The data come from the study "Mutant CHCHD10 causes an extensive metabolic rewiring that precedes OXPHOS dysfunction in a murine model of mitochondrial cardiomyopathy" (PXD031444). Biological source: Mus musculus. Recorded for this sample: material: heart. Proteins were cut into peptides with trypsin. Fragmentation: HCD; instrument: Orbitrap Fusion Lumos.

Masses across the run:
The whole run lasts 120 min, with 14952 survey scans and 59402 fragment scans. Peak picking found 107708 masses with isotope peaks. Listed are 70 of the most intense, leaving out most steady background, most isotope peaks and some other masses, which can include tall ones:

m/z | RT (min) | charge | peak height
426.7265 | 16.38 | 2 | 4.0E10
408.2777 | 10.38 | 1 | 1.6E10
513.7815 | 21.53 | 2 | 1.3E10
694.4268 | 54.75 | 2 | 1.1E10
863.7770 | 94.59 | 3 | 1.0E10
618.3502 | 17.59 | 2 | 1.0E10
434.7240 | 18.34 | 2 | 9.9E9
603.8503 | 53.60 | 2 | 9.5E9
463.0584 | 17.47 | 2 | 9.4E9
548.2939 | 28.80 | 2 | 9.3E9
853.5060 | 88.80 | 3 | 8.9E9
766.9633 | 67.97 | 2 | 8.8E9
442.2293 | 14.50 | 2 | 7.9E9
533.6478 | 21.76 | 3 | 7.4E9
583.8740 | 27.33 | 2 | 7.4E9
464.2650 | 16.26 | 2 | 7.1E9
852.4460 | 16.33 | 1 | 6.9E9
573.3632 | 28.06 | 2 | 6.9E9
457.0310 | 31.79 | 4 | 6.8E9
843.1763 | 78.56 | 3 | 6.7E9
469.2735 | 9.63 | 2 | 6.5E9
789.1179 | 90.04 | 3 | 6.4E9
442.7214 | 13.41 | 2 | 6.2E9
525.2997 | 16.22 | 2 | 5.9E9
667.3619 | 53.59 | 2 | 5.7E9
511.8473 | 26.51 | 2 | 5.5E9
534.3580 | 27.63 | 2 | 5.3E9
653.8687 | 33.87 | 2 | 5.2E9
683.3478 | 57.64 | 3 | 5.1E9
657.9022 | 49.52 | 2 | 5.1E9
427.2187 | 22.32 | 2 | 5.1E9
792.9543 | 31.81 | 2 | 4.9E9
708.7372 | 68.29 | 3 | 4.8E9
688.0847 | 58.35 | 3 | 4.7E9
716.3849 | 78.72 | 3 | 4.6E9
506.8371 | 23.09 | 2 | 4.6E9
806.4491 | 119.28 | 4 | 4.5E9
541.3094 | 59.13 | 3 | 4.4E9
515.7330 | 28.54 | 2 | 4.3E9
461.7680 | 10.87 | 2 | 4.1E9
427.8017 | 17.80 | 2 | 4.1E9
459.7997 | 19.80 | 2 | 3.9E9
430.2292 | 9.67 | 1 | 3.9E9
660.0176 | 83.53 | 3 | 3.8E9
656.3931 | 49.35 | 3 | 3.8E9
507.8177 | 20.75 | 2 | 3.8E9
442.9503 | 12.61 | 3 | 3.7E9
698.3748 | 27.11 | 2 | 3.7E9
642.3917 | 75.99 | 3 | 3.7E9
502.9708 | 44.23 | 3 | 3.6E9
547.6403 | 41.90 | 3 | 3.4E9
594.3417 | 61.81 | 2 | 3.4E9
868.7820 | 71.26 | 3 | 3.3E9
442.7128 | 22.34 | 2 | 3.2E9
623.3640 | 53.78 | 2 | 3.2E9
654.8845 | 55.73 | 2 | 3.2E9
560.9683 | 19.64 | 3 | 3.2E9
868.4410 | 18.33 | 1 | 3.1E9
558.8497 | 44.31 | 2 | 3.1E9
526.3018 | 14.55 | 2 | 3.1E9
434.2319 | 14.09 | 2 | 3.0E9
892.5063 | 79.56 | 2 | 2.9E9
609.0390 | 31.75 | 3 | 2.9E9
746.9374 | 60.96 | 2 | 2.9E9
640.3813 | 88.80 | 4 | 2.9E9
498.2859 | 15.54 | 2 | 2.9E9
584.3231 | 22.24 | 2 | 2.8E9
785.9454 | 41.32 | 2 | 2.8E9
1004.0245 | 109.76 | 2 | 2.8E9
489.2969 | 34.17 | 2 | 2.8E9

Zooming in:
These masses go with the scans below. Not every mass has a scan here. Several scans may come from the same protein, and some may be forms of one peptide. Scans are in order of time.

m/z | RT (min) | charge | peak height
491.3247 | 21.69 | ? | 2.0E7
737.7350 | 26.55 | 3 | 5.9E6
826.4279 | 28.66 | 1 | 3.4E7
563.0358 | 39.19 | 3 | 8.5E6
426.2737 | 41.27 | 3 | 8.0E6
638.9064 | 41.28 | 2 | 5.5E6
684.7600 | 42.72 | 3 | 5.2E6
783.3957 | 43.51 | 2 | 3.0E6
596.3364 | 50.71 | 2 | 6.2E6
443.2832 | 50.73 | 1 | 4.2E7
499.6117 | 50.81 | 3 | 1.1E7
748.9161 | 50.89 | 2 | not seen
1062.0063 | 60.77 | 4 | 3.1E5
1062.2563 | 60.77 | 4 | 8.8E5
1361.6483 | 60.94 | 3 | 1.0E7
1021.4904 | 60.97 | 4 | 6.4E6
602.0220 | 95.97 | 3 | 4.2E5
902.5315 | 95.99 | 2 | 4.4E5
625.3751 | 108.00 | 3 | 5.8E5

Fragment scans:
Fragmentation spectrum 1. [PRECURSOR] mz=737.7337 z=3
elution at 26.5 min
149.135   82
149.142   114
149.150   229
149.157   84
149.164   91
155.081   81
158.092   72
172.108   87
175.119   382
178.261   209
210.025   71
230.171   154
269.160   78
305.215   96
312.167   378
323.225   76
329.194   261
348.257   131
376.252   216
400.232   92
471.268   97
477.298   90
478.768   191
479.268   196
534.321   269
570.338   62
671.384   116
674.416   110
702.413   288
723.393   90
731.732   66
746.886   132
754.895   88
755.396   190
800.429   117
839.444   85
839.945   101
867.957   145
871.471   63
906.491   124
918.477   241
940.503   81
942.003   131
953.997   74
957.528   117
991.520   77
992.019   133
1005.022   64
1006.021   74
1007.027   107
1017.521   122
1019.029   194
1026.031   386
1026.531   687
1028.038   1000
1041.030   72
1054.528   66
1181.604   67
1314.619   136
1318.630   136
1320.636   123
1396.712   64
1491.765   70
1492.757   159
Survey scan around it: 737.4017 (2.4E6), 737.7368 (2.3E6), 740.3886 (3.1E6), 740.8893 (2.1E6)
Rank 1: (+304.21)-ATGPAPGPSVDRETVAAPGR isolated at M+1 (confidence 85%)
From: Microtubule-associated protein 6 (Map6, Q7TSJ2)
Fragment annotation:
149.135   82 <?>
149.142   114 <?>
149.150   229 <?>
149.157   84 <?>
149.164   91 <?>
155.081   81 <?>
158.092   72 <y1-NH3>
172.108   87 <?>
175.119   382 <y1>
178.261   209 <?>
210.025   71 <?>
230.171   154 <?>
269.160   78 <?>
305.215   96 <tag ion>
312.167   378 <y3-NH3>
323.225   76 <?>
329.194   261 <y3>
348.257   131 <a1>
376.252   216 <b1>
400.232   92 <y4>
471.268   97 <y5>
477.298   90 <b2>
478.768   191 <y9^2+>
479.268   196 <y9^2+ iso1>
534.321   269 <b3>
570.338   62 <y6>
671.384   116 <y7>
674.416   110 <a5>
702.413   288 <b5>
723.393   90 <?>
731.732   66 <parent-NH3^3+>
746.886   132 <?>
754.895   88 <y15^2+>
755.396   190 <y15^2+ iso1>
800.429   117 <y8>
839.444   85 <?>
839.945   101 <?>
867.957   145 <?>
871.471   63 <?>
906.491   124 <?>
918.477   241 <?>
940.503   81 <?>
942.003   131 <?>
953.997   74 <?>
957.528   117 <?>
991.520   77 <?>
992.019   133 <?>
1005.022   64 <?>
1006.021   74 <?>
1007.027   107 <?>
1017.521   122 <?>
1019.029   194 <?>
1026.031   386 <?>
1026.531   687 <?>
1028.038   1000 <?>
1041.030   72 <?>
1054.528   66 <y10-NH3>
1181.604   67 <?>
1314.619   136 <?>
1318.630   136 <?>
1320.636   123 <?>
1396.712   64 <?>
1491.765   70 <y15-NH3>
1492.757   159 <y15-NH3 iso1>

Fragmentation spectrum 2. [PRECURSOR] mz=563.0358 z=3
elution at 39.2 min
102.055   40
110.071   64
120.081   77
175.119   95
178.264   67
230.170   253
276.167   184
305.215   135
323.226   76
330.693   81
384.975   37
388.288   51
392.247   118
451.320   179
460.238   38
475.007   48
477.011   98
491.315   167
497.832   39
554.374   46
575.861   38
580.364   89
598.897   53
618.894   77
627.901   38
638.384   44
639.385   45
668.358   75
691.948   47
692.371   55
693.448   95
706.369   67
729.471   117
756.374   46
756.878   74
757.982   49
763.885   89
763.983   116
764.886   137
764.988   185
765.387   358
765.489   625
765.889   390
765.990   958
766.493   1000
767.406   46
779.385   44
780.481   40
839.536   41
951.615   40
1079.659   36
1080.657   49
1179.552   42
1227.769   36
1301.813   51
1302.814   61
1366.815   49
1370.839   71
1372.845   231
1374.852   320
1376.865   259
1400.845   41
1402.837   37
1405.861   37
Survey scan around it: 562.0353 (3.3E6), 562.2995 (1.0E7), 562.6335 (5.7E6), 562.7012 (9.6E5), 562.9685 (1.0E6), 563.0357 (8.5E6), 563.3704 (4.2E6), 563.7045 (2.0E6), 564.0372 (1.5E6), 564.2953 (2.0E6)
Rank 1: (+304.21)-SVAK(+304.21)LEK(+304.21) (confidence 90%)
From: Tropomyosin alpha-3 chain (Tpm3, P21107) (or a close relative)
Fragment annotation:
102.055   40 <imm(E)>
110.071   64 <?>
120.081   77 <?>
175.119   95 <?>
178.264   67 <?>
230.170   253 <?>
276.167   184 <?>
305.215   135 <tag ion>
323.226   76 <?>
330.693   81 <?>
384.975   37 <?>
388.288   51 <?>
392.247   118 <b1>
451.320   179 <y1>
460.238   38 <?>
475.007   48 <?>
477.011   98 <?>
491.315   167 <b2>
497.832   39 <b4^2+>
554.374   46 <b5^2+>
575.861   38 <?>
580.364   89 <y2>
598.897   53 <y5^2+>
618.894   77 <b6^2+>
627.901   38 <?>
638.384   44 <?>
639.385   45 <?>
668.358   75 <?>
691.948   47 <?>
692.371   55 <?>
693.448   95 <y3>
706.369   67 <?>
729.471   117 <?>
756.374   46 <?>
756.878   74 <?>
757.982   49 <?>
763.885   89 <?>
763.983   116 <?>
764.886   137 <?>
764.988   185 <?>
765.387   358 <?>
765.489   625 <?>
765.889   390 <?>
765.990   958 <?>
766.493   1000 <?>
767.406   46 <?>
779.385   44 <?>
780.481   40 <?>
839.536   41 <?>
951.615   40 <?>
1079.659   36 <?>
1080.657   49 <?>
1179.552   42 <?>
1227.769   36 <?>
1301.813   51 <?>
1302.814   61 <?>
1366.815   49 <?>
1370.839   71 <?>
1372.845   231 <?>
1374.852   320 <?>
1376.865   259 <?>
1400.845   41 <?>
1402.837   37 <?>
1405.861   37 <?>

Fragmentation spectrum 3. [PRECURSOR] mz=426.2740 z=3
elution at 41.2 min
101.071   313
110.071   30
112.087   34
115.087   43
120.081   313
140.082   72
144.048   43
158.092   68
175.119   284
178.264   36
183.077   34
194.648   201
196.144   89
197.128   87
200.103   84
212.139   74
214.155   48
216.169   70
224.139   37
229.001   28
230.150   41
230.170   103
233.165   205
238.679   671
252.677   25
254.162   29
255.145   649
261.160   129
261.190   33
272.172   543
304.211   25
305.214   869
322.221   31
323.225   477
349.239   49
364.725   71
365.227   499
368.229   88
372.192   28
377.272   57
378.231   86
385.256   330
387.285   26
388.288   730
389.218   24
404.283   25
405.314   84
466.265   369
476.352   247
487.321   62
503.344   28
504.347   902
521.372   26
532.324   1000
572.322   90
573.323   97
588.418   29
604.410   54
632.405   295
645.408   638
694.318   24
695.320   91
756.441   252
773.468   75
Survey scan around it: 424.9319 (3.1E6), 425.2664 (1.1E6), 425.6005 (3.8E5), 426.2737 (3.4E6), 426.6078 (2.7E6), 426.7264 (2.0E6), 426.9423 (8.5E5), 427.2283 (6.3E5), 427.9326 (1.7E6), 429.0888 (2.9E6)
Rank 1: K(+304.21)AQLFLPR (confidence 90%); (+304.21)-KAQLFLPR (confidence 5%)
Same sequence; the site is what is uncertain.
From: Ecto-ADP-ribosyltransferase 3 (Art3, Q8R2G4)
Fragment annotation under the best match:
101.071   313 <imm(Q)>
110.071   30 <?>
112.087   34 <imm(R-NH3)>
115.087   43 <?>
120.081   313 <imm(F)>
140.082   72 <?>
144.048   43 <?>
158.092   68 <y1-NH3>
175.119   284 <y1>
178.264   36 <?>
183.077   34 <?>
194.648   201 <?>
196.144   89 <?>
197.128   87 <?>
200.103   84 <int AQ>
212.139   74 <?>
214.155   48 <?>
216.169   70 <?>
224.139   37 <?>
229.001   28 <?>
230.150   41 <?>
230.170   103 <?>
233.165   205 <int LF-CO>
238.679   671 <?>
252.677   25 <b2^2+>
254.162   29 <y2-H2O>
255.145   649 <y2-NH3>
261.160   129 <int LF>
261.190   33 <?>
272.172   543 <y2>
304.211   25 <?>
305.214   869 <tag ion>
322.221   31 <?>
323.225   477 <?>
349.239   49 <?>
364.725   71 <?>
365.227   499 <?>
368.229   88 <y3-NH3>
372.192   28 <?>
377.272   57 <?>
378.231   86 <?>
385.256   330 <y3>
387.285   26 <?>
388.288   730 <?>
389.218   24 <int QLF>
404.283   25 <?>
405.314   84 <a1>
466.265   369 <?>
476.352   247 <a2>
487.321   62 <b2-NH3>
503.344   28 <?>
504.347   902 <b2>
521.372   26 <?>
532.324   1000 <y4>
572.322   90 <?>
573.323   97 <?>
588.418   29 <?>
604.410   54 <a3>
632.405   295 <b3>
645.408   638 <y5>
694.318   24 <?>
695.320   91 <?>
756.441   252 <y6-NH3>
773.468   75 <y6>

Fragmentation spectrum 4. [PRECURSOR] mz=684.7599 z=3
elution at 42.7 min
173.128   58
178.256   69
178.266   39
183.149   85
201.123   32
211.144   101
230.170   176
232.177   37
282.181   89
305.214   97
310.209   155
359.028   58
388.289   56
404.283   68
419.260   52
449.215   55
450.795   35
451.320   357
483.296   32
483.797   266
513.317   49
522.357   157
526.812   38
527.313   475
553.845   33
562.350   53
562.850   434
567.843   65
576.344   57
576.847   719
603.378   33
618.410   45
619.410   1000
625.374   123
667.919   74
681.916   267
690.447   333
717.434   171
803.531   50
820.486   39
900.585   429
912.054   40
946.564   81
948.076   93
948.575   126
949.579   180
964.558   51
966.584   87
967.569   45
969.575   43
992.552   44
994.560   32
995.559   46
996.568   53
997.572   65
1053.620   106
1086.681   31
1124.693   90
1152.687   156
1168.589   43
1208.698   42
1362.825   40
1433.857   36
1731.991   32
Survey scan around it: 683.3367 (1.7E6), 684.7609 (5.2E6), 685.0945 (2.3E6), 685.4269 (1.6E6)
Rank 1: (+304.21)-NK(+304.21)DSVPLAPAK(+304.21) (confidence 99%)
From: Microtubule-associated protein 6 (Map6, Q7TSJ2)
Fragment annotation:
173.128   58 <?>
178.256   69 <?>
178.266   39 <?>
183.149   85 <int PL-CO>
201.123   32 <?>
211.144   101 <int PL>
230.170   176 <?>
232.177   37 <?>
282.181   89 <int PLA>
305.214   97 <tag ion>
310.209   155 <y3^2+>
359.028   58 <?>
388.289   56 <?>
404.283   68 <?>
419.260   52 <b1>
449.215   55 <?>
450.795   35 <y6^2+>
451.320   357 <y1>
483.296   32 <?>
483.797   266 <b3^2+>
513.317   49 <?>
522.357   157 <y2>
526.812   38 <?>
527.313   475 <b4^2+>
553.845   33 <?>
562.350   53 <?>
562.850   434 <?>
567.843   65 <b5-H2O^2+>
576.344   57 <?>
576.847   719 <b5^2+>
603.378   33 <?>
618.410   45 <?>
619.410   1000 <y3>
625.374   123 <b6^2+>
667.919   74 <?>
681.916   267 <b7^2+>
690.447   333 <y4>
717.434   171 <b8^2+>
803.531   50 <y5>
820.486   39 <?>
900.585   429 <y6>
912.054   40 <?>
946.564   81 <?>
948.076   93 <?>
948.575   126 <b3-H2O>
949.579   180 <?>
964.558   51 <?>
966.584   87 <b3>
967.569   45 <?>
969.575   43 <?>
992.552   44 <?>
994.560   32 <?>
995.559   46 <?>
996.568   53 <?>
997.572   65 <?>
1053.620   106 <b4>
1086.681   31 <y8>
1124.693   90 <a5>
1152.687   156 <b5>
1168.589   43 <?>
1208.698   42 <?>
1362.825   40 <b7>
1433.857   36 <b8>
1731.991   32 <?>

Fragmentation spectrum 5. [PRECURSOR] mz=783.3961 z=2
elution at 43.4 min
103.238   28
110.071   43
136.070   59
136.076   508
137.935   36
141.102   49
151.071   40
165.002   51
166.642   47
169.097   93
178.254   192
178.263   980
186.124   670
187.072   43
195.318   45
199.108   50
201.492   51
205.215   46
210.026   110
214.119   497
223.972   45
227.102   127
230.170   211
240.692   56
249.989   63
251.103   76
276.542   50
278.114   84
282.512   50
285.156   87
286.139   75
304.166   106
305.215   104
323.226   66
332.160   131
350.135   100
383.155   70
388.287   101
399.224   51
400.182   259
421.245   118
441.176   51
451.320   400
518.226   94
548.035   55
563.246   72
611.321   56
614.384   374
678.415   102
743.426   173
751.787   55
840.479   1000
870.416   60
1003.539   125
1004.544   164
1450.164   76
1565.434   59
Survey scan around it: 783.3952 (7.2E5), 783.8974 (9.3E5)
Rank 1: NVADYYPEYK(+304.21) (confidence 99%)
From: V-type proton ATPase subunit d 1 (Atp6v0d1, P51863)
Fragment annotation:
103.238   28 <?>
110.071   43 <?>
136.070   59 <?>
136.076   508 <imm(Y)>
137.935   36 <?>
141.102   49 <?>
151.071   40 <?>
165.002   51 <?>
166.642   47 <?>
169.097   93 <?>
178.254   192 <?>
178.263   980 <?>
186.124   670 <a2>
187.072   43 <int AD>
195.318   45 <?>
199.108   50 <int PE-CO>
201.492   51 <?>
205.215   46 <?>
210.026   110 <?>
214.119   497 <b2>
223.972   45 <?>
227.102   127 <int PE>
230.170   211 <?>
240.692   56 <?>
249.989   63 <?>
251.103   76 <?>
276.542   50 <?>
278.114   84 <?>
282.512   50 <?>
285.156   87 <b3>
286.139   75 <int VAD>
304.166   106 <?>
305.215   104 <tag ion>
323.226   66 <?>
332.160   131 <?>
350.135   100 <int ADY>
383.155   70 <b4-NH3>
388.287   101 <?>
399.224   51 <?>
400.182   259 <b4>
421.245   118 <?>
441.176   51 <?>
451.320   400 <y1>
518.226   94 <?>
548.035   55 <?>
563.246   72 <b5>
611.321   56 <?>
614.384   374 <y2>
678.415   102 <?>
743.426   173 <y3>
751.787   55 <?>
840.479   1000 <y4>
870.416   60 <?>
1003.539   125 <y5>
1004.544   164 <?>
1450.164   76 <?>
1565.434   59 <?>

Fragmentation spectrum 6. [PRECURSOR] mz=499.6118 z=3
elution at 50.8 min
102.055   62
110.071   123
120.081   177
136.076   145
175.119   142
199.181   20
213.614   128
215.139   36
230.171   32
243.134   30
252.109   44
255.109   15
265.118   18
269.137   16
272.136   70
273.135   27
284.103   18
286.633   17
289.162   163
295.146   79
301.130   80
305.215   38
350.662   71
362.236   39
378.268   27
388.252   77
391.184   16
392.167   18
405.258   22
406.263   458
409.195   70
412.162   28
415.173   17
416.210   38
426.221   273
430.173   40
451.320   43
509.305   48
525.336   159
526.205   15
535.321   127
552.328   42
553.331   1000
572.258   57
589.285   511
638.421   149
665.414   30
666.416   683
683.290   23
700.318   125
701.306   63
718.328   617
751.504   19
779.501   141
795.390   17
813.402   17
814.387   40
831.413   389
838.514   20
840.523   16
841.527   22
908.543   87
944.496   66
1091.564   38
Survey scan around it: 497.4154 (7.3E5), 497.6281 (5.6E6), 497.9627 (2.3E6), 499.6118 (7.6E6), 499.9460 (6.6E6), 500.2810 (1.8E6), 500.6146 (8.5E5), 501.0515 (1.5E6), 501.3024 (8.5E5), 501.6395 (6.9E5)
Rank 1: (+304.21)-TFLLEYHNR (confidence 99%)
From: Sorting nexin-6 (Snx6, Q6P8X1)
Fragment annotation:
102.055   62 <imm(E)>
110.071   123 <imm(H)>
120.081   177 <imm(F)>
136.076   145 <imm(Y)>
175.119   142 <y1>
199.181   20 <?>
213.614   128 <y3^2+>
215.139   36 <int LE-CO>
230.171   32 <?>
243.134   30 <int LE>
252.109   44 <int HN>
255.109   15 <?>
265.118   18 <?>
269.137   16 <?>
272.136   70 <y2-NH3>
273.135   27 <int YH-CO>
284.103   18 <?>
286.633   17 <y4-NH3^2+>
289.162   163 <y2>
295.146   79 <y4^2+>
301.130   80 <int YH>
305.215   38 <tag ion>
350.662   71 <y5-H2O^2+>
362.236   39 <?>
378.268   27 <a1>
388.252   77 <?>
391.184   16 <?>
392.167   18 <?>
405.258   22 <?>
406.263   458 <b1>
409.195   70 <y3-NH3>
412.162   28 <int EYH-H2O>
415.173   17 <int YHN>
416.210   38 <y6^2+>
426.221   273 <y3>
430.173   40 <int EYH>
451.320   43 <?>
509.305   48 <?>
525.336   159 <a2>
526.205   15 <?>
535.321   127 <b2-H2O>
552.328   42 <?>
553.331   1000 <b2>
572.258   57 <y4-NH3>
589.285   511 <y4>
638.421   149 <a3>
665.414   30 <?>
666.416   683 <b3>
683.290   23 <?>
700.318   125 <y5-H2O>
701.306   63 <y5-NH3>
718.328   617 <y5>
751.504   19 <a4>
779.501   141 <b4>
795.390   17 <?>
813.402   17 <y6-H2O>
814.387   40 <y6-NH3>
831.413   389 <y6>
838.514   20 <?>
840.523   16 <?>
841.527   22 <?>
908.543   87 <b5>
944.496   66 <y7>
1091.564   38 <y8>

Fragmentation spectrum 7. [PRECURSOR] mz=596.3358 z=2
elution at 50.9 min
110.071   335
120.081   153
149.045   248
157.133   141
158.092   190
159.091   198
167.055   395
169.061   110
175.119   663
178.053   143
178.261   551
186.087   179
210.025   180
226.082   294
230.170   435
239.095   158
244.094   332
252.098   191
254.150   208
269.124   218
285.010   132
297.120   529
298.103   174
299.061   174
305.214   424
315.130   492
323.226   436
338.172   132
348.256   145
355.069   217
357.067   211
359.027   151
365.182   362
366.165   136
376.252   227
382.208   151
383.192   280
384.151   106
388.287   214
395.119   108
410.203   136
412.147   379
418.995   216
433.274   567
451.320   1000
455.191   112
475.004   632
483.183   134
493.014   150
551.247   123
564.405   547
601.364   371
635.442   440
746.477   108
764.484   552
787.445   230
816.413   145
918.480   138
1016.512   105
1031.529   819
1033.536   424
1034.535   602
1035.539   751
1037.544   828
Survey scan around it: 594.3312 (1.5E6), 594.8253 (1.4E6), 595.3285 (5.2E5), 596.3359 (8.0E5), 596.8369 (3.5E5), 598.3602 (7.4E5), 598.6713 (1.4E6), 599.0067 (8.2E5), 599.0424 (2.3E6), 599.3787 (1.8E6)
Rank 1: (+304.21)-AGPAWMVR (confidence 90%)
From: Microtubule-associated protein 6 (Map6, Q7TSJ2)
Fragment annotation:
110.071   335 <?>
120.081   153 <?>
149.045   248 <?>
157.133   141 <?>
158.092   190 <y1-NH3>
159.091   198 <imm(W)>
167.055   395 <?>
169.061   110 <?>
175.119   663 <y1>
178.053   143 <?>
178.261   551 <?>
186.087   179 <?>
210.025   180 <?>
226.082   294 <?>
230.170   435 <?>
239.095   158 <?>
244.094   332 <?>
252.098   191 <?>
254.150   208 <?>
269.124   218 <?>
285.010   132 <?>
297.120   529 <?>
298.103   174 <?>
299.061   174 <?>
305.214   424 <tag ion>
315.130   492 <?>
323.226   436 <?>
338.172   132 <?>
348.256   145 <a1>
355.069   217 <?>
357.067   211 <?>
359.027   151 <?>
365.182   362 <?>
366.165   136 <?>
376.252   227 <b1>
382.208   151 <?>
383.192   280 <?>
384.151   106 <?>
388.287   214 <?>
395.119   108 <?>
410.203   136 <?>
412.147   379 <?>
418.995   216 <?>
433.274   567 <b2>
451.320   1000 <?>
455.191   112 <?>
475.004   632 <?>
483.183   134 <?>
493.014   150 <?>
551.247   123 <?>
564.405   547 <?>
601.364   371 <b4>
635.442   440 <?>
746.477   108 <?>
764.484   552 <?>
787.445   230 <b5>
816.413   145 <y7>
918.480   138 <b6>
1016.512   105 <?>
1031.529   819 <?>
1033.536   424 <?>
1034.535   602 <?>
1035.539   751 <?>
1037.544   828 <?>

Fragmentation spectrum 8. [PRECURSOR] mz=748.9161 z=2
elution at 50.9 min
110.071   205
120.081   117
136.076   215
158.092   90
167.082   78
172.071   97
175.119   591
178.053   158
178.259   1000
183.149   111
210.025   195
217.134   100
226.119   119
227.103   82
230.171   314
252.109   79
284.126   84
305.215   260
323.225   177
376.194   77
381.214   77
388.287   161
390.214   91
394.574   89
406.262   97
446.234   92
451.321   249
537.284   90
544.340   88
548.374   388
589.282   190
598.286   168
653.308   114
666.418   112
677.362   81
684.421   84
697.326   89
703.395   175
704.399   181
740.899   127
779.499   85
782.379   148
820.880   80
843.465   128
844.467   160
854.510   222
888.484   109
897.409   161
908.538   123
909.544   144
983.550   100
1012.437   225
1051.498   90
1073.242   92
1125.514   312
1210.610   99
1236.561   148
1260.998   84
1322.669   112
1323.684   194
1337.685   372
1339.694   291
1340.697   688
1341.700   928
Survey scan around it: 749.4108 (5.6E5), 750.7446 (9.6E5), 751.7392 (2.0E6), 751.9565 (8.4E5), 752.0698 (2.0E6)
Same neutral mass as scan 6, in a different charge state and at about the same time. Recurring here: that scan's b1, b3, b4, b5, y1 and y4.
Rank 1: (+304.21)-TFLLEYHNR (confidence 95%)
From: Sorting nexin-6 (Snx6, Q6P8X1)
Fragment annotation:
110.071   205 <imm(H)>
120.081   117 <imm(F)>
136.076   215 <imm(Y)>
158.092   90 <y1-NH3>
167.082   78 <?>
172.071   97 <?>
175.119   591 <y1>
178.053   158 <?>
178.259   1000 <?>
183.149   111 <?>
210.025   195 <?>
217.134   100 <?>
226.119   119 <?>
227.103   82 <?>
230.171   314 <?>
252.109   79 <?>
284.126   84 <?>
305.215   260 <tag ion>
323.225   177 <?>
376.194   77 <?>
381.214   77 <?>
388.287   161 <?>
390.214   91 <?>
394.574   89 <?>
406.262   97 <b1>
446.234   92 <?>
451.321   249 <?>
537.284   90 <y8-H2O^2+>
544.340   88 <?>
548.374   388 <?>
589.282   190 <y4>
598.286   168 <?>
653.308   114 <?>
666.418   112 <b3>
677.362   81 <?>
684.421   84 <?>
697.326   89 <?>
703.395   175 <?>
704.399   181 <?>
740.899   127 <?>
779.499   85 <b4>
782.379   148 <?>
820.880   80 <?>
843.465   128 <?>
844.467   160 <?>
854.510   222 <?>
888.484   109 <?>
897.409   161 <?>
908.538   123 <b5>
909.544   144 <?>
983.550   100 <?>
1012.437   225 <?>
1051.498   90 <?>
1073.242   92 <?>
1125.514   312 <?>
1210.610   99 <?>
1236.561   148 <?>
1260.998   84 <?>
1322.669   112 <?>
1323.684   194 <?>
1337.685   372 <?>
1339.694   291 <?>
1340.697   688 <?>
1341.700   928 <?>

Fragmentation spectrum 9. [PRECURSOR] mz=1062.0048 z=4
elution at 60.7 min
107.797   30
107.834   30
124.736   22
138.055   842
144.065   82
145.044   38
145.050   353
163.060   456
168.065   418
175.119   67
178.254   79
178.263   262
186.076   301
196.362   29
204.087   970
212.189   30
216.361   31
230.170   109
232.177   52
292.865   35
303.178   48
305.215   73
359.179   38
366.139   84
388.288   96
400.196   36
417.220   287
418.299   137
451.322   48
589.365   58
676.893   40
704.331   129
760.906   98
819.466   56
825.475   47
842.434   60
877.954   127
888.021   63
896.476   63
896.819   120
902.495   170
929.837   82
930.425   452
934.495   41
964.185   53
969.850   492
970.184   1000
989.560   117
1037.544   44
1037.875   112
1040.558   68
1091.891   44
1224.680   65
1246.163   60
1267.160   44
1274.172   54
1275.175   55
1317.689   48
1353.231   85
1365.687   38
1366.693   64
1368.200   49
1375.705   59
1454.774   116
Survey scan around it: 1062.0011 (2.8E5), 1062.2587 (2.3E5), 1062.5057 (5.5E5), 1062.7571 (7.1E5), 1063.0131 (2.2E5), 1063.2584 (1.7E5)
Rank 1: (+304.21)-LGN(+1540.53)FTLAYSAK(+304.21)PETADNQR (confidence 90%)
From: Ecto-ADP-ribosyltransferase 3 (Art3, Q8R2G4)
Fragment annotation:
107.797   30 <?>
107.834   30 <?>
124.736   22 <?>
138.055   842 <HexNAc fragment oxonium>
144.065   82 <HexNAc fragment oxonium>
145.044   38 <?>
145.050   353 <?>
163.060   456 <?>
168.065   418 <HexNAc-2H2O oxonium>
175.119   67 <y1>
178.254   79 <?>
178.263   262 <?>
186.076   301 <HexNAc-H2O oxonium>
196.362   29 <?>
204.087   970 <HexNAc oxonium>
212.189   30 <?>
216.361   31 <?>
230.170   109 <?>
232.177   52 <?>
292.865   35 <?>
303.178   48 <y2>
305.215   73 <tag ion>
359.179   38 <?>
366.139   84 <HexHexNAc oxonium>
388.288   96 <?>
400.196   36 <y3-NH3>
417.220   287 <y3>
418.299   137 <b1>
451.322   48 <?>
589.365   58 <b3>
676.893   40 <?>
704.331   129 <y6>
760.906   98 <y11^2+>
819.466   56 <b5-H2O>
825.475   47 <?>
842.434   60 <y12^2+>
877.954   127 <y13^2+>
888.021   63 <b11^2+>
896.476   63 <?>
896.819   120 <?>
902.495   170 <?>
929.837   82 <?>
930.425   452 <y8>
934.495   41 <y14^2+>
964.185   53 <?>
969.850   492 <Y1^3+>
970.184   1000 <Y1^3+ iso1>
989.560   117 <?>
1037.544   44 <Y2^3+>
1037.875   112 <Y2^3+ iso1>
1040.558   68 <?>
1091.891   44 <?>
1224.680   65 <?>
1246.163   60 <?>
1267.160   44 <?>
1274.172   54 <?>
1275.175   55 <?>
1317.689   48 <?>
1353.231   85 <?>
1365.687   38 <?>
1366.693   64 <?>
1368.200   49 <?>
1375.705   59 <?>
1454.774   116 <?>

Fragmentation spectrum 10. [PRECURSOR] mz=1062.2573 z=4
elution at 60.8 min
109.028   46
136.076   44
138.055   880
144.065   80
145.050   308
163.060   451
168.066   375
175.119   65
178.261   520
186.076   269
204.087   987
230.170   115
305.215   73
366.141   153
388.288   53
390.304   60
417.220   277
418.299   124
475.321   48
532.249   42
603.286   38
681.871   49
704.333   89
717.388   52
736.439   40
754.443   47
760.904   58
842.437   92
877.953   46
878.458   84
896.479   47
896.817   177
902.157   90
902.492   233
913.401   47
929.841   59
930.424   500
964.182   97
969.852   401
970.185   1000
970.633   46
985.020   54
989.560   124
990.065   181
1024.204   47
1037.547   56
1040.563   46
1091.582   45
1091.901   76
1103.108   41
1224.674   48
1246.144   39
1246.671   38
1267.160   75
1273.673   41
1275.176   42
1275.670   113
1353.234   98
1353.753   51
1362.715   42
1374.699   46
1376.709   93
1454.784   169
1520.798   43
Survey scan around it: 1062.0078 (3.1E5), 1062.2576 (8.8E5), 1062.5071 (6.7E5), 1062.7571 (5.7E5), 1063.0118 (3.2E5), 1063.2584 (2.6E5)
Rank 1: (+304.21)-LGN(+1540.53)FTLAYSAK(+304.21)PETADNQR isolated at M+1 (confidence 90%)
From: Ecto-ADP-ribosyltransferase 3 (Art3, Q8R2G4)
Fragment annotation:
109.028   46 <?>
136.076   44 <imm(Y)>
138.055   880 <HexNAc fragment oxonium>
144.065   80 <HexNAc fragment oxonium>
145.050   308 <?>
163.060   451 <?>
168.066   375 <HexNAc-2H2O oxonium>
175.119   65 <y1>
178.261   520 <?>
186.076   269 <HexNAc-H2O oxonium>
204.087   987 <HexNAc oxonium>
230.170   115 <?>
305.215   73 <tag ion>
366.141   153 <HexHexNAc oxonium>
388.288   53 <?>
390.304   60 <a1>
417.220   277 <y3>
418.299   124 <b1>
475.321   48 <b2>
532.249   42 <y4>
603.286   38 <y5>
681.871   49 <y9^2+>
704.333   89 <y6>
717.388   52 <y10^2+>
736.439   40 <b4>
754.443   47 <int YSAK(+304.21)>
760.904   58 <y11^2+>
842.437   92 <y12^2+>
877.953   46 <y13^2+>
878.458   84 <y13^2+ iso1>
896.479   47 <?>
896.817   177 <?>
902.157   90 <Y0^3+>
902.492   233 <Y0^3+ iso1>
913.401   47 <y8-NH3>
929.841   59 <?>
930.424   500 <y8>
964.182   97 <?>
969.852   401 <Y1^3+>
970.185   1000 <Y1^3+ iso1>
970.633   46 <?>
985.020   54 <y15^2+>
989.560   124 <?>
990.065   181 <?>
1024.204   47 <?>
1037.547   56 <Y2^3+>
1040.563   46 <?>
1091.582   45 <?>
1091.901   76 <?>
1103.108   41 <?>
1224.674   48 <?>
1246.144   39 <?>
1246.671   38 <?>
1267.160   75 <?>
1273.673   41 <?>
1275.176   42 <?>
1275.670   113 <?>
1353.234   98 <?>
1353.753   51 <?>
1362.715   42 <?>
1374.699   46 <?>
1376.709   93 <?>
1454.784   169 <?>
1520.798   43 <y11>

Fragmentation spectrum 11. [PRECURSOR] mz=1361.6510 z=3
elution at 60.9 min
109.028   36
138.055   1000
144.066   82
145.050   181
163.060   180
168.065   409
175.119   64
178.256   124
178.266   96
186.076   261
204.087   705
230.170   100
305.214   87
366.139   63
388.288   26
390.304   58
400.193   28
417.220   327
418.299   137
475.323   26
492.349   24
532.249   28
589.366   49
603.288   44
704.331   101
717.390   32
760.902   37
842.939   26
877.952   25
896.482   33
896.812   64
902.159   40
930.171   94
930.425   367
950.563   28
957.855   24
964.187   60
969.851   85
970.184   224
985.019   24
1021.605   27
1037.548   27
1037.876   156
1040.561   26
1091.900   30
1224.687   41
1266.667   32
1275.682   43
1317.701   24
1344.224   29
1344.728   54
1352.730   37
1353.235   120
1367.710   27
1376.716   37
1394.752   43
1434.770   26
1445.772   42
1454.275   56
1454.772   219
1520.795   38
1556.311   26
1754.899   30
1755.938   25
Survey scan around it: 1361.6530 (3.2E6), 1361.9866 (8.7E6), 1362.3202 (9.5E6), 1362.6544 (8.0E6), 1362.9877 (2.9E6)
Rank 1: (+304.21)-LGN(+1378.48)FTLAYSAK(+304.21)PETADNQR (confidence 90%)
From: Ecto-ADP-ribosyltransferase 3 (Art3, Q8R2G4)
Fragment annotation:
109.028   36 <?>
138.055   1000 <HexNAc fragment oxonium>
144.066   82 <HexNAc fragment oxonium>
145.050   181 <?>
163.060   180 <?>
168.065   409 <HexNAc-2H2O oxonium>
175.119   64 <y1>
178.256   124 <?>
178.266   96 <?>
186.076   261 <HexNAc-H2O oxonium>
204.087   705 <HexNAc oxonium>
230.170   100 <?>
305.214   87 <tag ion>
366.139   63 <HexHexNAc oxonium>
388.288   26 <?>
390.304   58 <a1>
400.193   28 <y3-NH3>
417.220   327 <y3>
418.299   137 <b1>
475.323   26 <b2>
492.349   24 <?>
532.249   28 <y4>
589.366   49 <b3>
603.288   44 <y5>
704.331   101 <y6>
717.390   32 <y10^2+>
760.902   37 <y11^2+>
842.939   26 <?>
877.952   25 <y13^2+>
896.482   33 <?>
896.812   64 <?>
902.159   40 <Y0^3+>
930.171   94 <?>
930.425   367 <y8>
950.563   28 <b6>
957.855   24 <?>
964.187   60 <?>
969.851   85 <Y1^3+>
970.184   224 <Y1^3+ iso1>
985.019   24 <y15^2+>
1021.605   27 <b7>
1037.548   27 <Y2^3+>
1037.876   156 <?>
1040.561   26 <?>
1091.900   30 <?>
1224.687   41 <?>
1266.667   32 <?>
1275.682   43 <?>
1317.701   24 <?>
1344.224   29 <?>
1344.728   54 <y9-H2O>
1352.730   37 <Y0^2+>
1353.235   120 <?>
1367.710   27 <?>
1376.716   37 <?>
1394.752   43 <?>
1434.770   26 <?>
1445.772   42 <?>
1454.275   56 <Y1^2+>
1454.772   219 <?>
1520.795   38 <y11>
1556.311   26 <?>
1754.899   30 <y13>
1755.938   25 <?>

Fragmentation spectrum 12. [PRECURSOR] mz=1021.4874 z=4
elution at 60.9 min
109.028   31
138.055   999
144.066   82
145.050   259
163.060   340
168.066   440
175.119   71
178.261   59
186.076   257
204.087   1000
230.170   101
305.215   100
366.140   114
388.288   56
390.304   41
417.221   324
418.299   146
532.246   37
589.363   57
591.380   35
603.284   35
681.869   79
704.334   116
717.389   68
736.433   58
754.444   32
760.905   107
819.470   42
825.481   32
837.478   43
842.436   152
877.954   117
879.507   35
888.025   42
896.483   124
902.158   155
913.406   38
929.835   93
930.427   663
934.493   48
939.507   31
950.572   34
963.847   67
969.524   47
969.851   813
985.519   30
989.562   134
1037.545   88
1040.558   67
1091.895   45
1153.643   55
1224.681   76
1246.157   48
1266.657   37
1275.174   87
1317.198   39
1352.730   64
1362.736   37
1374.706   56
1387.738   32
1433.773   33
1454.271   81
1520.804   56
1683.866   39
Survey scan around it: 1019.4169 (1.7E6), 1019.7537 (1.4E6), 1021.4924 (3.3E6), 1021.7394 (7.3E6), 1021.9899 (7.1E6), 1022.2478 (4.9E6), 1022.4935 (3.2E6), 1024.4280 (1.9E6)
Rank 1: (+304.21)-LGN(+1378.48)FTLAYSAK(+304.21)PETADNQR (confidence 90%)
From: Ecto-ADP-ribosyltransferase 3 (Art3, Q8R2G4)
Fragment annotation:
109.028   31 <?>
138.055   999 <HexNAc fragment oxonium>
144.066   82 <HexNAc fragment oxonium>
145.050   259 <?>
163.060   340 <?>
168.066   440 <HexNAc-2H2O oxonium>
175.119   71 <y1>
178.261   59 <?>
186.076   257 <HexNAc-H2O oxonium>
204.087   1000 <HexNAc oxonium>
230.170   101 <?>
305.215   100 <tag ion>
366.140   114 <HexHexNAc oxonium>
388.288   56 <?>
390.304   41 <a1>
417.221   324 <y3>
418.299   146 <b1>
532.246   37 <y4>
589.363   57 <b3>
591.380   35 <int SAK(+304.21)>
603.284   35 <y5>
681.869   79 <y9^2+>
704.334   116 <y6>
717.389   68 <y10^2+>
736.433   58 <b4>
754.444   32 <int YSAK(+304.21)>
760.905   107 <y11^2+>
819.470   42 <b5-H2O>
825.481   32 <?>
837.478   43 <b5>
842.436   152 <y12^2+>
877.954   117 <y13^2+>
879.507   35 <b11-NH3^2+>
888.025   42 <b11^2+>
896.483   124 <?>
902.158   155 <Y0^3+>
913.406   38 <y8-NH3>
929.835   93 <?>
930.427   663 <y8>
934.493   48 <y14^2+>
939.507   31 <?>
950.572   34 <b6>
963.847   67 <?>
969.524   47 <?>
969.851   813 <Y1^3+>
985.519   30 <?>
989.562   134 <?>
1037.545   88 <Y2^3+>
1040.558   67 <?>
1091.895   45 <?>
1153.643   55 <?>
1224.681   76 <?>
1246.157   48 <?>
1266.657   37 <?>
1275.174   87 <?>
1317.198   39 <?>
1352.730   64 <Y0^2+>
1362.736   37 <y9>
1374.706   56 <?>
1387.738   32 <?>
1433.773   33 <y10>
1454.271   81 <Y1^2+>
1520.804   56 <y11>
1683.866   39 <y12>

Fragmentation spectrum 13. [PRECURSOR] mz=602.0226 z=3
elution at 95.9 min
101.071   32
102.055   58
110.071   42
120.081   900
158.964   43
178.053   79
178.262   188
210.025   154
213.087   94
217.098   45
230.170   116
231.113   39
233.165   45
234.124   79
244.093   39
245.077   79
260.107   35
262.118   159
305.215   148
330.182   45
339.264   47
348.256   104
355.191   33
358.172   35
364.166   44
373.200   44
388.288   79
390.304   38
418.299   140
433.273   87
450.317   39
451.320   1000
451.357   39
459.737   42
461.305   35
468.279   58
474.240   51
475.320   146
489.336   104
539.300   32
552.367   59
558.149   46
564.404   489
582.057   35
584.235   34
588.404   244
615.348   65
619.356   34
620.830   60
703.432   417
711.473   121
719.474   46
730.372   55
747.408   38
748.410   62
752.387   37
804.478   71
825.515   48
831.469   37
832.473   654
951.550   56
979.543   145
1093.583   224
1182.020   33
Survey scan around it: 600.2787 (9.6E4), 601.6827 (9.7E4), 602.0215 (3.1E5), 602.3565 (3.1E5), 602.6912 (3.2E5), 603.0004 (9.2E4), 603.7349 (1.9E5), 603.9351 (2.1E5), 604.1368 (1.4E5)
Rank 1: (+304.21)-LGLDEFNFIK(+304.21) (confidence 99%)
From: Protein kinase C epsilon type (Prkce, P16054)
Fragment annotation:
101.071   32 <?>
102.055   58 <imm(E)>
110.071   42 <?>
120.081   900 <imm(F)>
158.964   43 <?>
178.053   79 <?>
178.262   188 <?>
210.025   154 <?>
213.087   94 <?>
217.098   45 <?>
230.170   116 <?>
231.113   39 <?>
233.165   45 <?>
234.124   79 <int FN-CO>
244.093   39 <?>
245.077   79 <int DE>
260.107   35 <?>
262.118   159 <int FN>
305.215   148 <tag ion>
330.182   45 <?>
339.264   47 <?>
348.256   104 <?>
355.191   33 <?>
358.172   35 <?>
364.166   44 <?>
373.200   44 <?>
388.288   79 <?>
390.304   38 <a1>
418.299   140 <b1>
433.273   87 <?>
450.317   39 <?>
451.320   1000 <y1>
451.357   39 <?>
459.737   42 <?>
461.305   35 <?>
468.279   58 <?>
474.240   51 <?>
475.320   146 <b2>
489.336   104 <?>
539.300   32 <?>
552.367   59 <?>
558.149   46 <?>
564.404   489 <y2>
582.057   35 <?>
584.235   34 <?>
588.404   244 <b3>
615.348   65 <?>
619.356   34 <?>
620.830   60 <?>
703.432   417 <b4>
711.473   121 <y3>
719.474   46 <?>
730.372   55 <?>
747.408   38 <?>
748.410   62 <?>
752.387   37 <?>
804.478   71 <a5>
825.515   48 <y4>
831.469   37 <?>
832.473   654 <b5>
951.550   56 <a6>
979.543   145 <b6>
1093.583   224 <b7>
1182.020   33 <?>

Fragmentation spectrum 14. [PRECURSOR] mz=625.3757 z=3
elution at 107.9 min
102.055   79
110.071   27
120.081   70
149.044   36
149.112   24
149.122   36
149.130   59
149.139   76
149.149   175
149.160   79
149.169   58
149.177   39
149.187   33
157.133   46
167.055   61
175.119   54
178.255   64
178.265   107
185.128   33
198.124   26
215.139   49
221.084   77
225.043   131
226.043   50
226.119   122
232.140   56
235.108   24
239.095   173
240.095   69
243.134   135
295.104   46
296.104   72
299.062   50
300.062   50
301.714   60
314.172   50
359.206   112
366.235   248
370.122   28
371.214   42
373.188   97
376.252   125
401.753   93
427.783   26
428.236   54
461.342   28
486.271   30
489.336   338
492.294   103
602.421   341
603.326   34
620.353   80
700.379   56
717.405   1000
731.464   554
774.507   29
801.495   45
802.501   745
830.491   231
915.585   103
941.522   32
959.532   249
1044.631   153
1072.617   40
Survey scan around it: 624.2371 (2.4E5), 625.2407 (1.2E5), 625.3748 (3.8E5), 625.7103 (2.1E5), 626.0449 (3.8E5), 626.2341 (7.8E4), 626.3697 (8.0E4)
Rank 1: (+304.21)-AIIEAIEIPQFIGR (confidence 99%)
From: Isoform 2 of Pikachurin (Egflam, Q4VBE4-2)
Fragment annotation:
102.055   79 <imm(E)>
110.071   27 <?>
120.081   70 <imm(F)>
149.044   36 <?>
149.112   24 <?>
149.122   36 <?>
149.130   59 <?>
149.139   76 <?>
149.149   175 <?>
149.160   79 <?>
149.169   58 <?>
149.177   39 <?>
149.187   33 <?>
157.133   46 <int AI-CO>
167.055   61 <?>
175.119   54 <y1>
178.255   64 <?>
178.265   107 <?>
185.128   33 <int AI>
198.124   26 <int PQ-CO>
215.139   49 <int IE-CO>
221.084   77 <?>
225.043   131 <?>
226.043   50 <?>
226.119   122 <int PQ>
232.140   56 <y2>
235.108   24 <?>
239.095   173 <?>
240.095   69 <?>
243.134   135 <int IE>
295.104   46 <?>
296.104   72 <?>
299.062   50 <?>
300.062   50 <?>
301.714   60 <?>
314.172   50 <int IEA>
359.206   112 <y6^2+>
366.235   248 <?>
370.122   28 <?>
371.214   42 <?>
373.188   97 <int PQF>
376.252   125 <b1>
401.753   93 <?>
427.783   26 <?>
428.236   54 <?>
461.342   28 <a2>
486.271   30 <int IPQF>
489.336   338 <b2>
492.294   103 <y4>
602.421   341 <b3>
603.326   34 <y5-NH3>
620.353   80 <y5>
700.379   56 <y6-NH3>
717.405   1000 <y6>
731.464   554 <b4>
774.507   29 <a5>
801.495   45 <?>
802.501   745 <b5>
830.491   231 <y7>
915.585   103 <b6>
941.522   32 <y8-H2O>
959.532   249 <y8>
1044.631   153 <b7>
1072.617   40 <y9>

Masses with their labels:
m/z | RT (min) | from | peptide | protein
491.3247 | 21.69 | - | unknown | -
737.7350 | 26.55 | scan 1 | (+304.21)-ATGPAPGPSVDRETVAAPGR isolated at M+1 | Map6
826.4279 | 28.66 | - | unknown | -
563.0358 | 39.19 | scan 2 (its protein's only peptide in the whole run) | (+304.21)-SVAK(+304.21)LEK(+304.21) | Tpm3 (or a close relative) (rests on one peptide)
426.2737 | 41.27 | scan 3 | K(+304.21)AQLFLPR (site uncertain) | Art3
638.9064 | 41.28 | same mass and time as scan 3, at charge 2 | K(+304.21)AQLFLPR (site uncertain) | Art3
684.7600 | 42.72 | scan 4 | (+304.21)-NK(+304.21)DSVPLAPAK(+304.21) | Map6
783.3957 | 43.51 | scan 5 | NVADYYPEYK(+304.21) | Atp6v0d1
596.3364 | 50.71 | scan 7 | (+304.21)-AGPAWMVR | Map6
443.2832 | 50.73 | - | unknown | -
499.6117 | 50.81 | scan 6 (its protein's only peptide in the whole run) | (+304.21)-TFLLEYHNR | Snx6 (rests on one peptide)
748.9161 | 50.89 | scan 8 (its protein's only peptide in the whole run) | (+304.21)-TFLLEYHNR | Snx6 (rests on one peptide)
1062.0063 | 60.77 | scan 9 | (+304.21)-LGN(+1540.53)FTLAYSAK(+304.21)PETADNQR | Art3
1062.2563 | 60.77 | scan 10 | (+304.21)-LGN(+1540.53)FTLAYSAK(+304.21)PETADNQR isolated at M+1 | Art3
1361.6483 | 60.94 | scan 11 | (+304.21)-LGN(+1378.48)FTLAYSAK(+304.21)PETADNQR | Art3
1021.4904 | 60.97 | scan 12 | (+304.21)-LGN(+1378.48)FTLAYSAK(+304.21)PETADNQR | Art3
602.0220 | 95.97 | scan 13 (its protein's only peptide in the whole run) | (+304.21)-LGLDEFNFIK(+304.21) | Prkce (rests on one peptide)
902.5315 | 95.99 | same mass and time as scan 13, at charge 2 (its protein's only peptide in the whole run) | (+304.21)-LGLDEFNFIK(+304.21) | Prkce (rests on one peptide)
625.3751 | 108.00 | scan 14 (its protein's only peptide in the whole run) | (+304.21)-AIIEAIEIPQFIGR | Egflam (rests on one peptide)

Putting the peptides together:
- Scans 1, 4 and 7: 3 peptides of Microtubule-associated protein 6 (Map6, Q7TSJ2). These scans cover residues 78-97, 377-384 and 674-684 of its 906 residues.
- Scans 3, 9, 10, 11 and 12: 2 peptides of Ecto-ADP-ribosyltransferase 3 (Art3, Q8R2G4). These scans cover residues 81-88 and 180-198 of its 371 residues.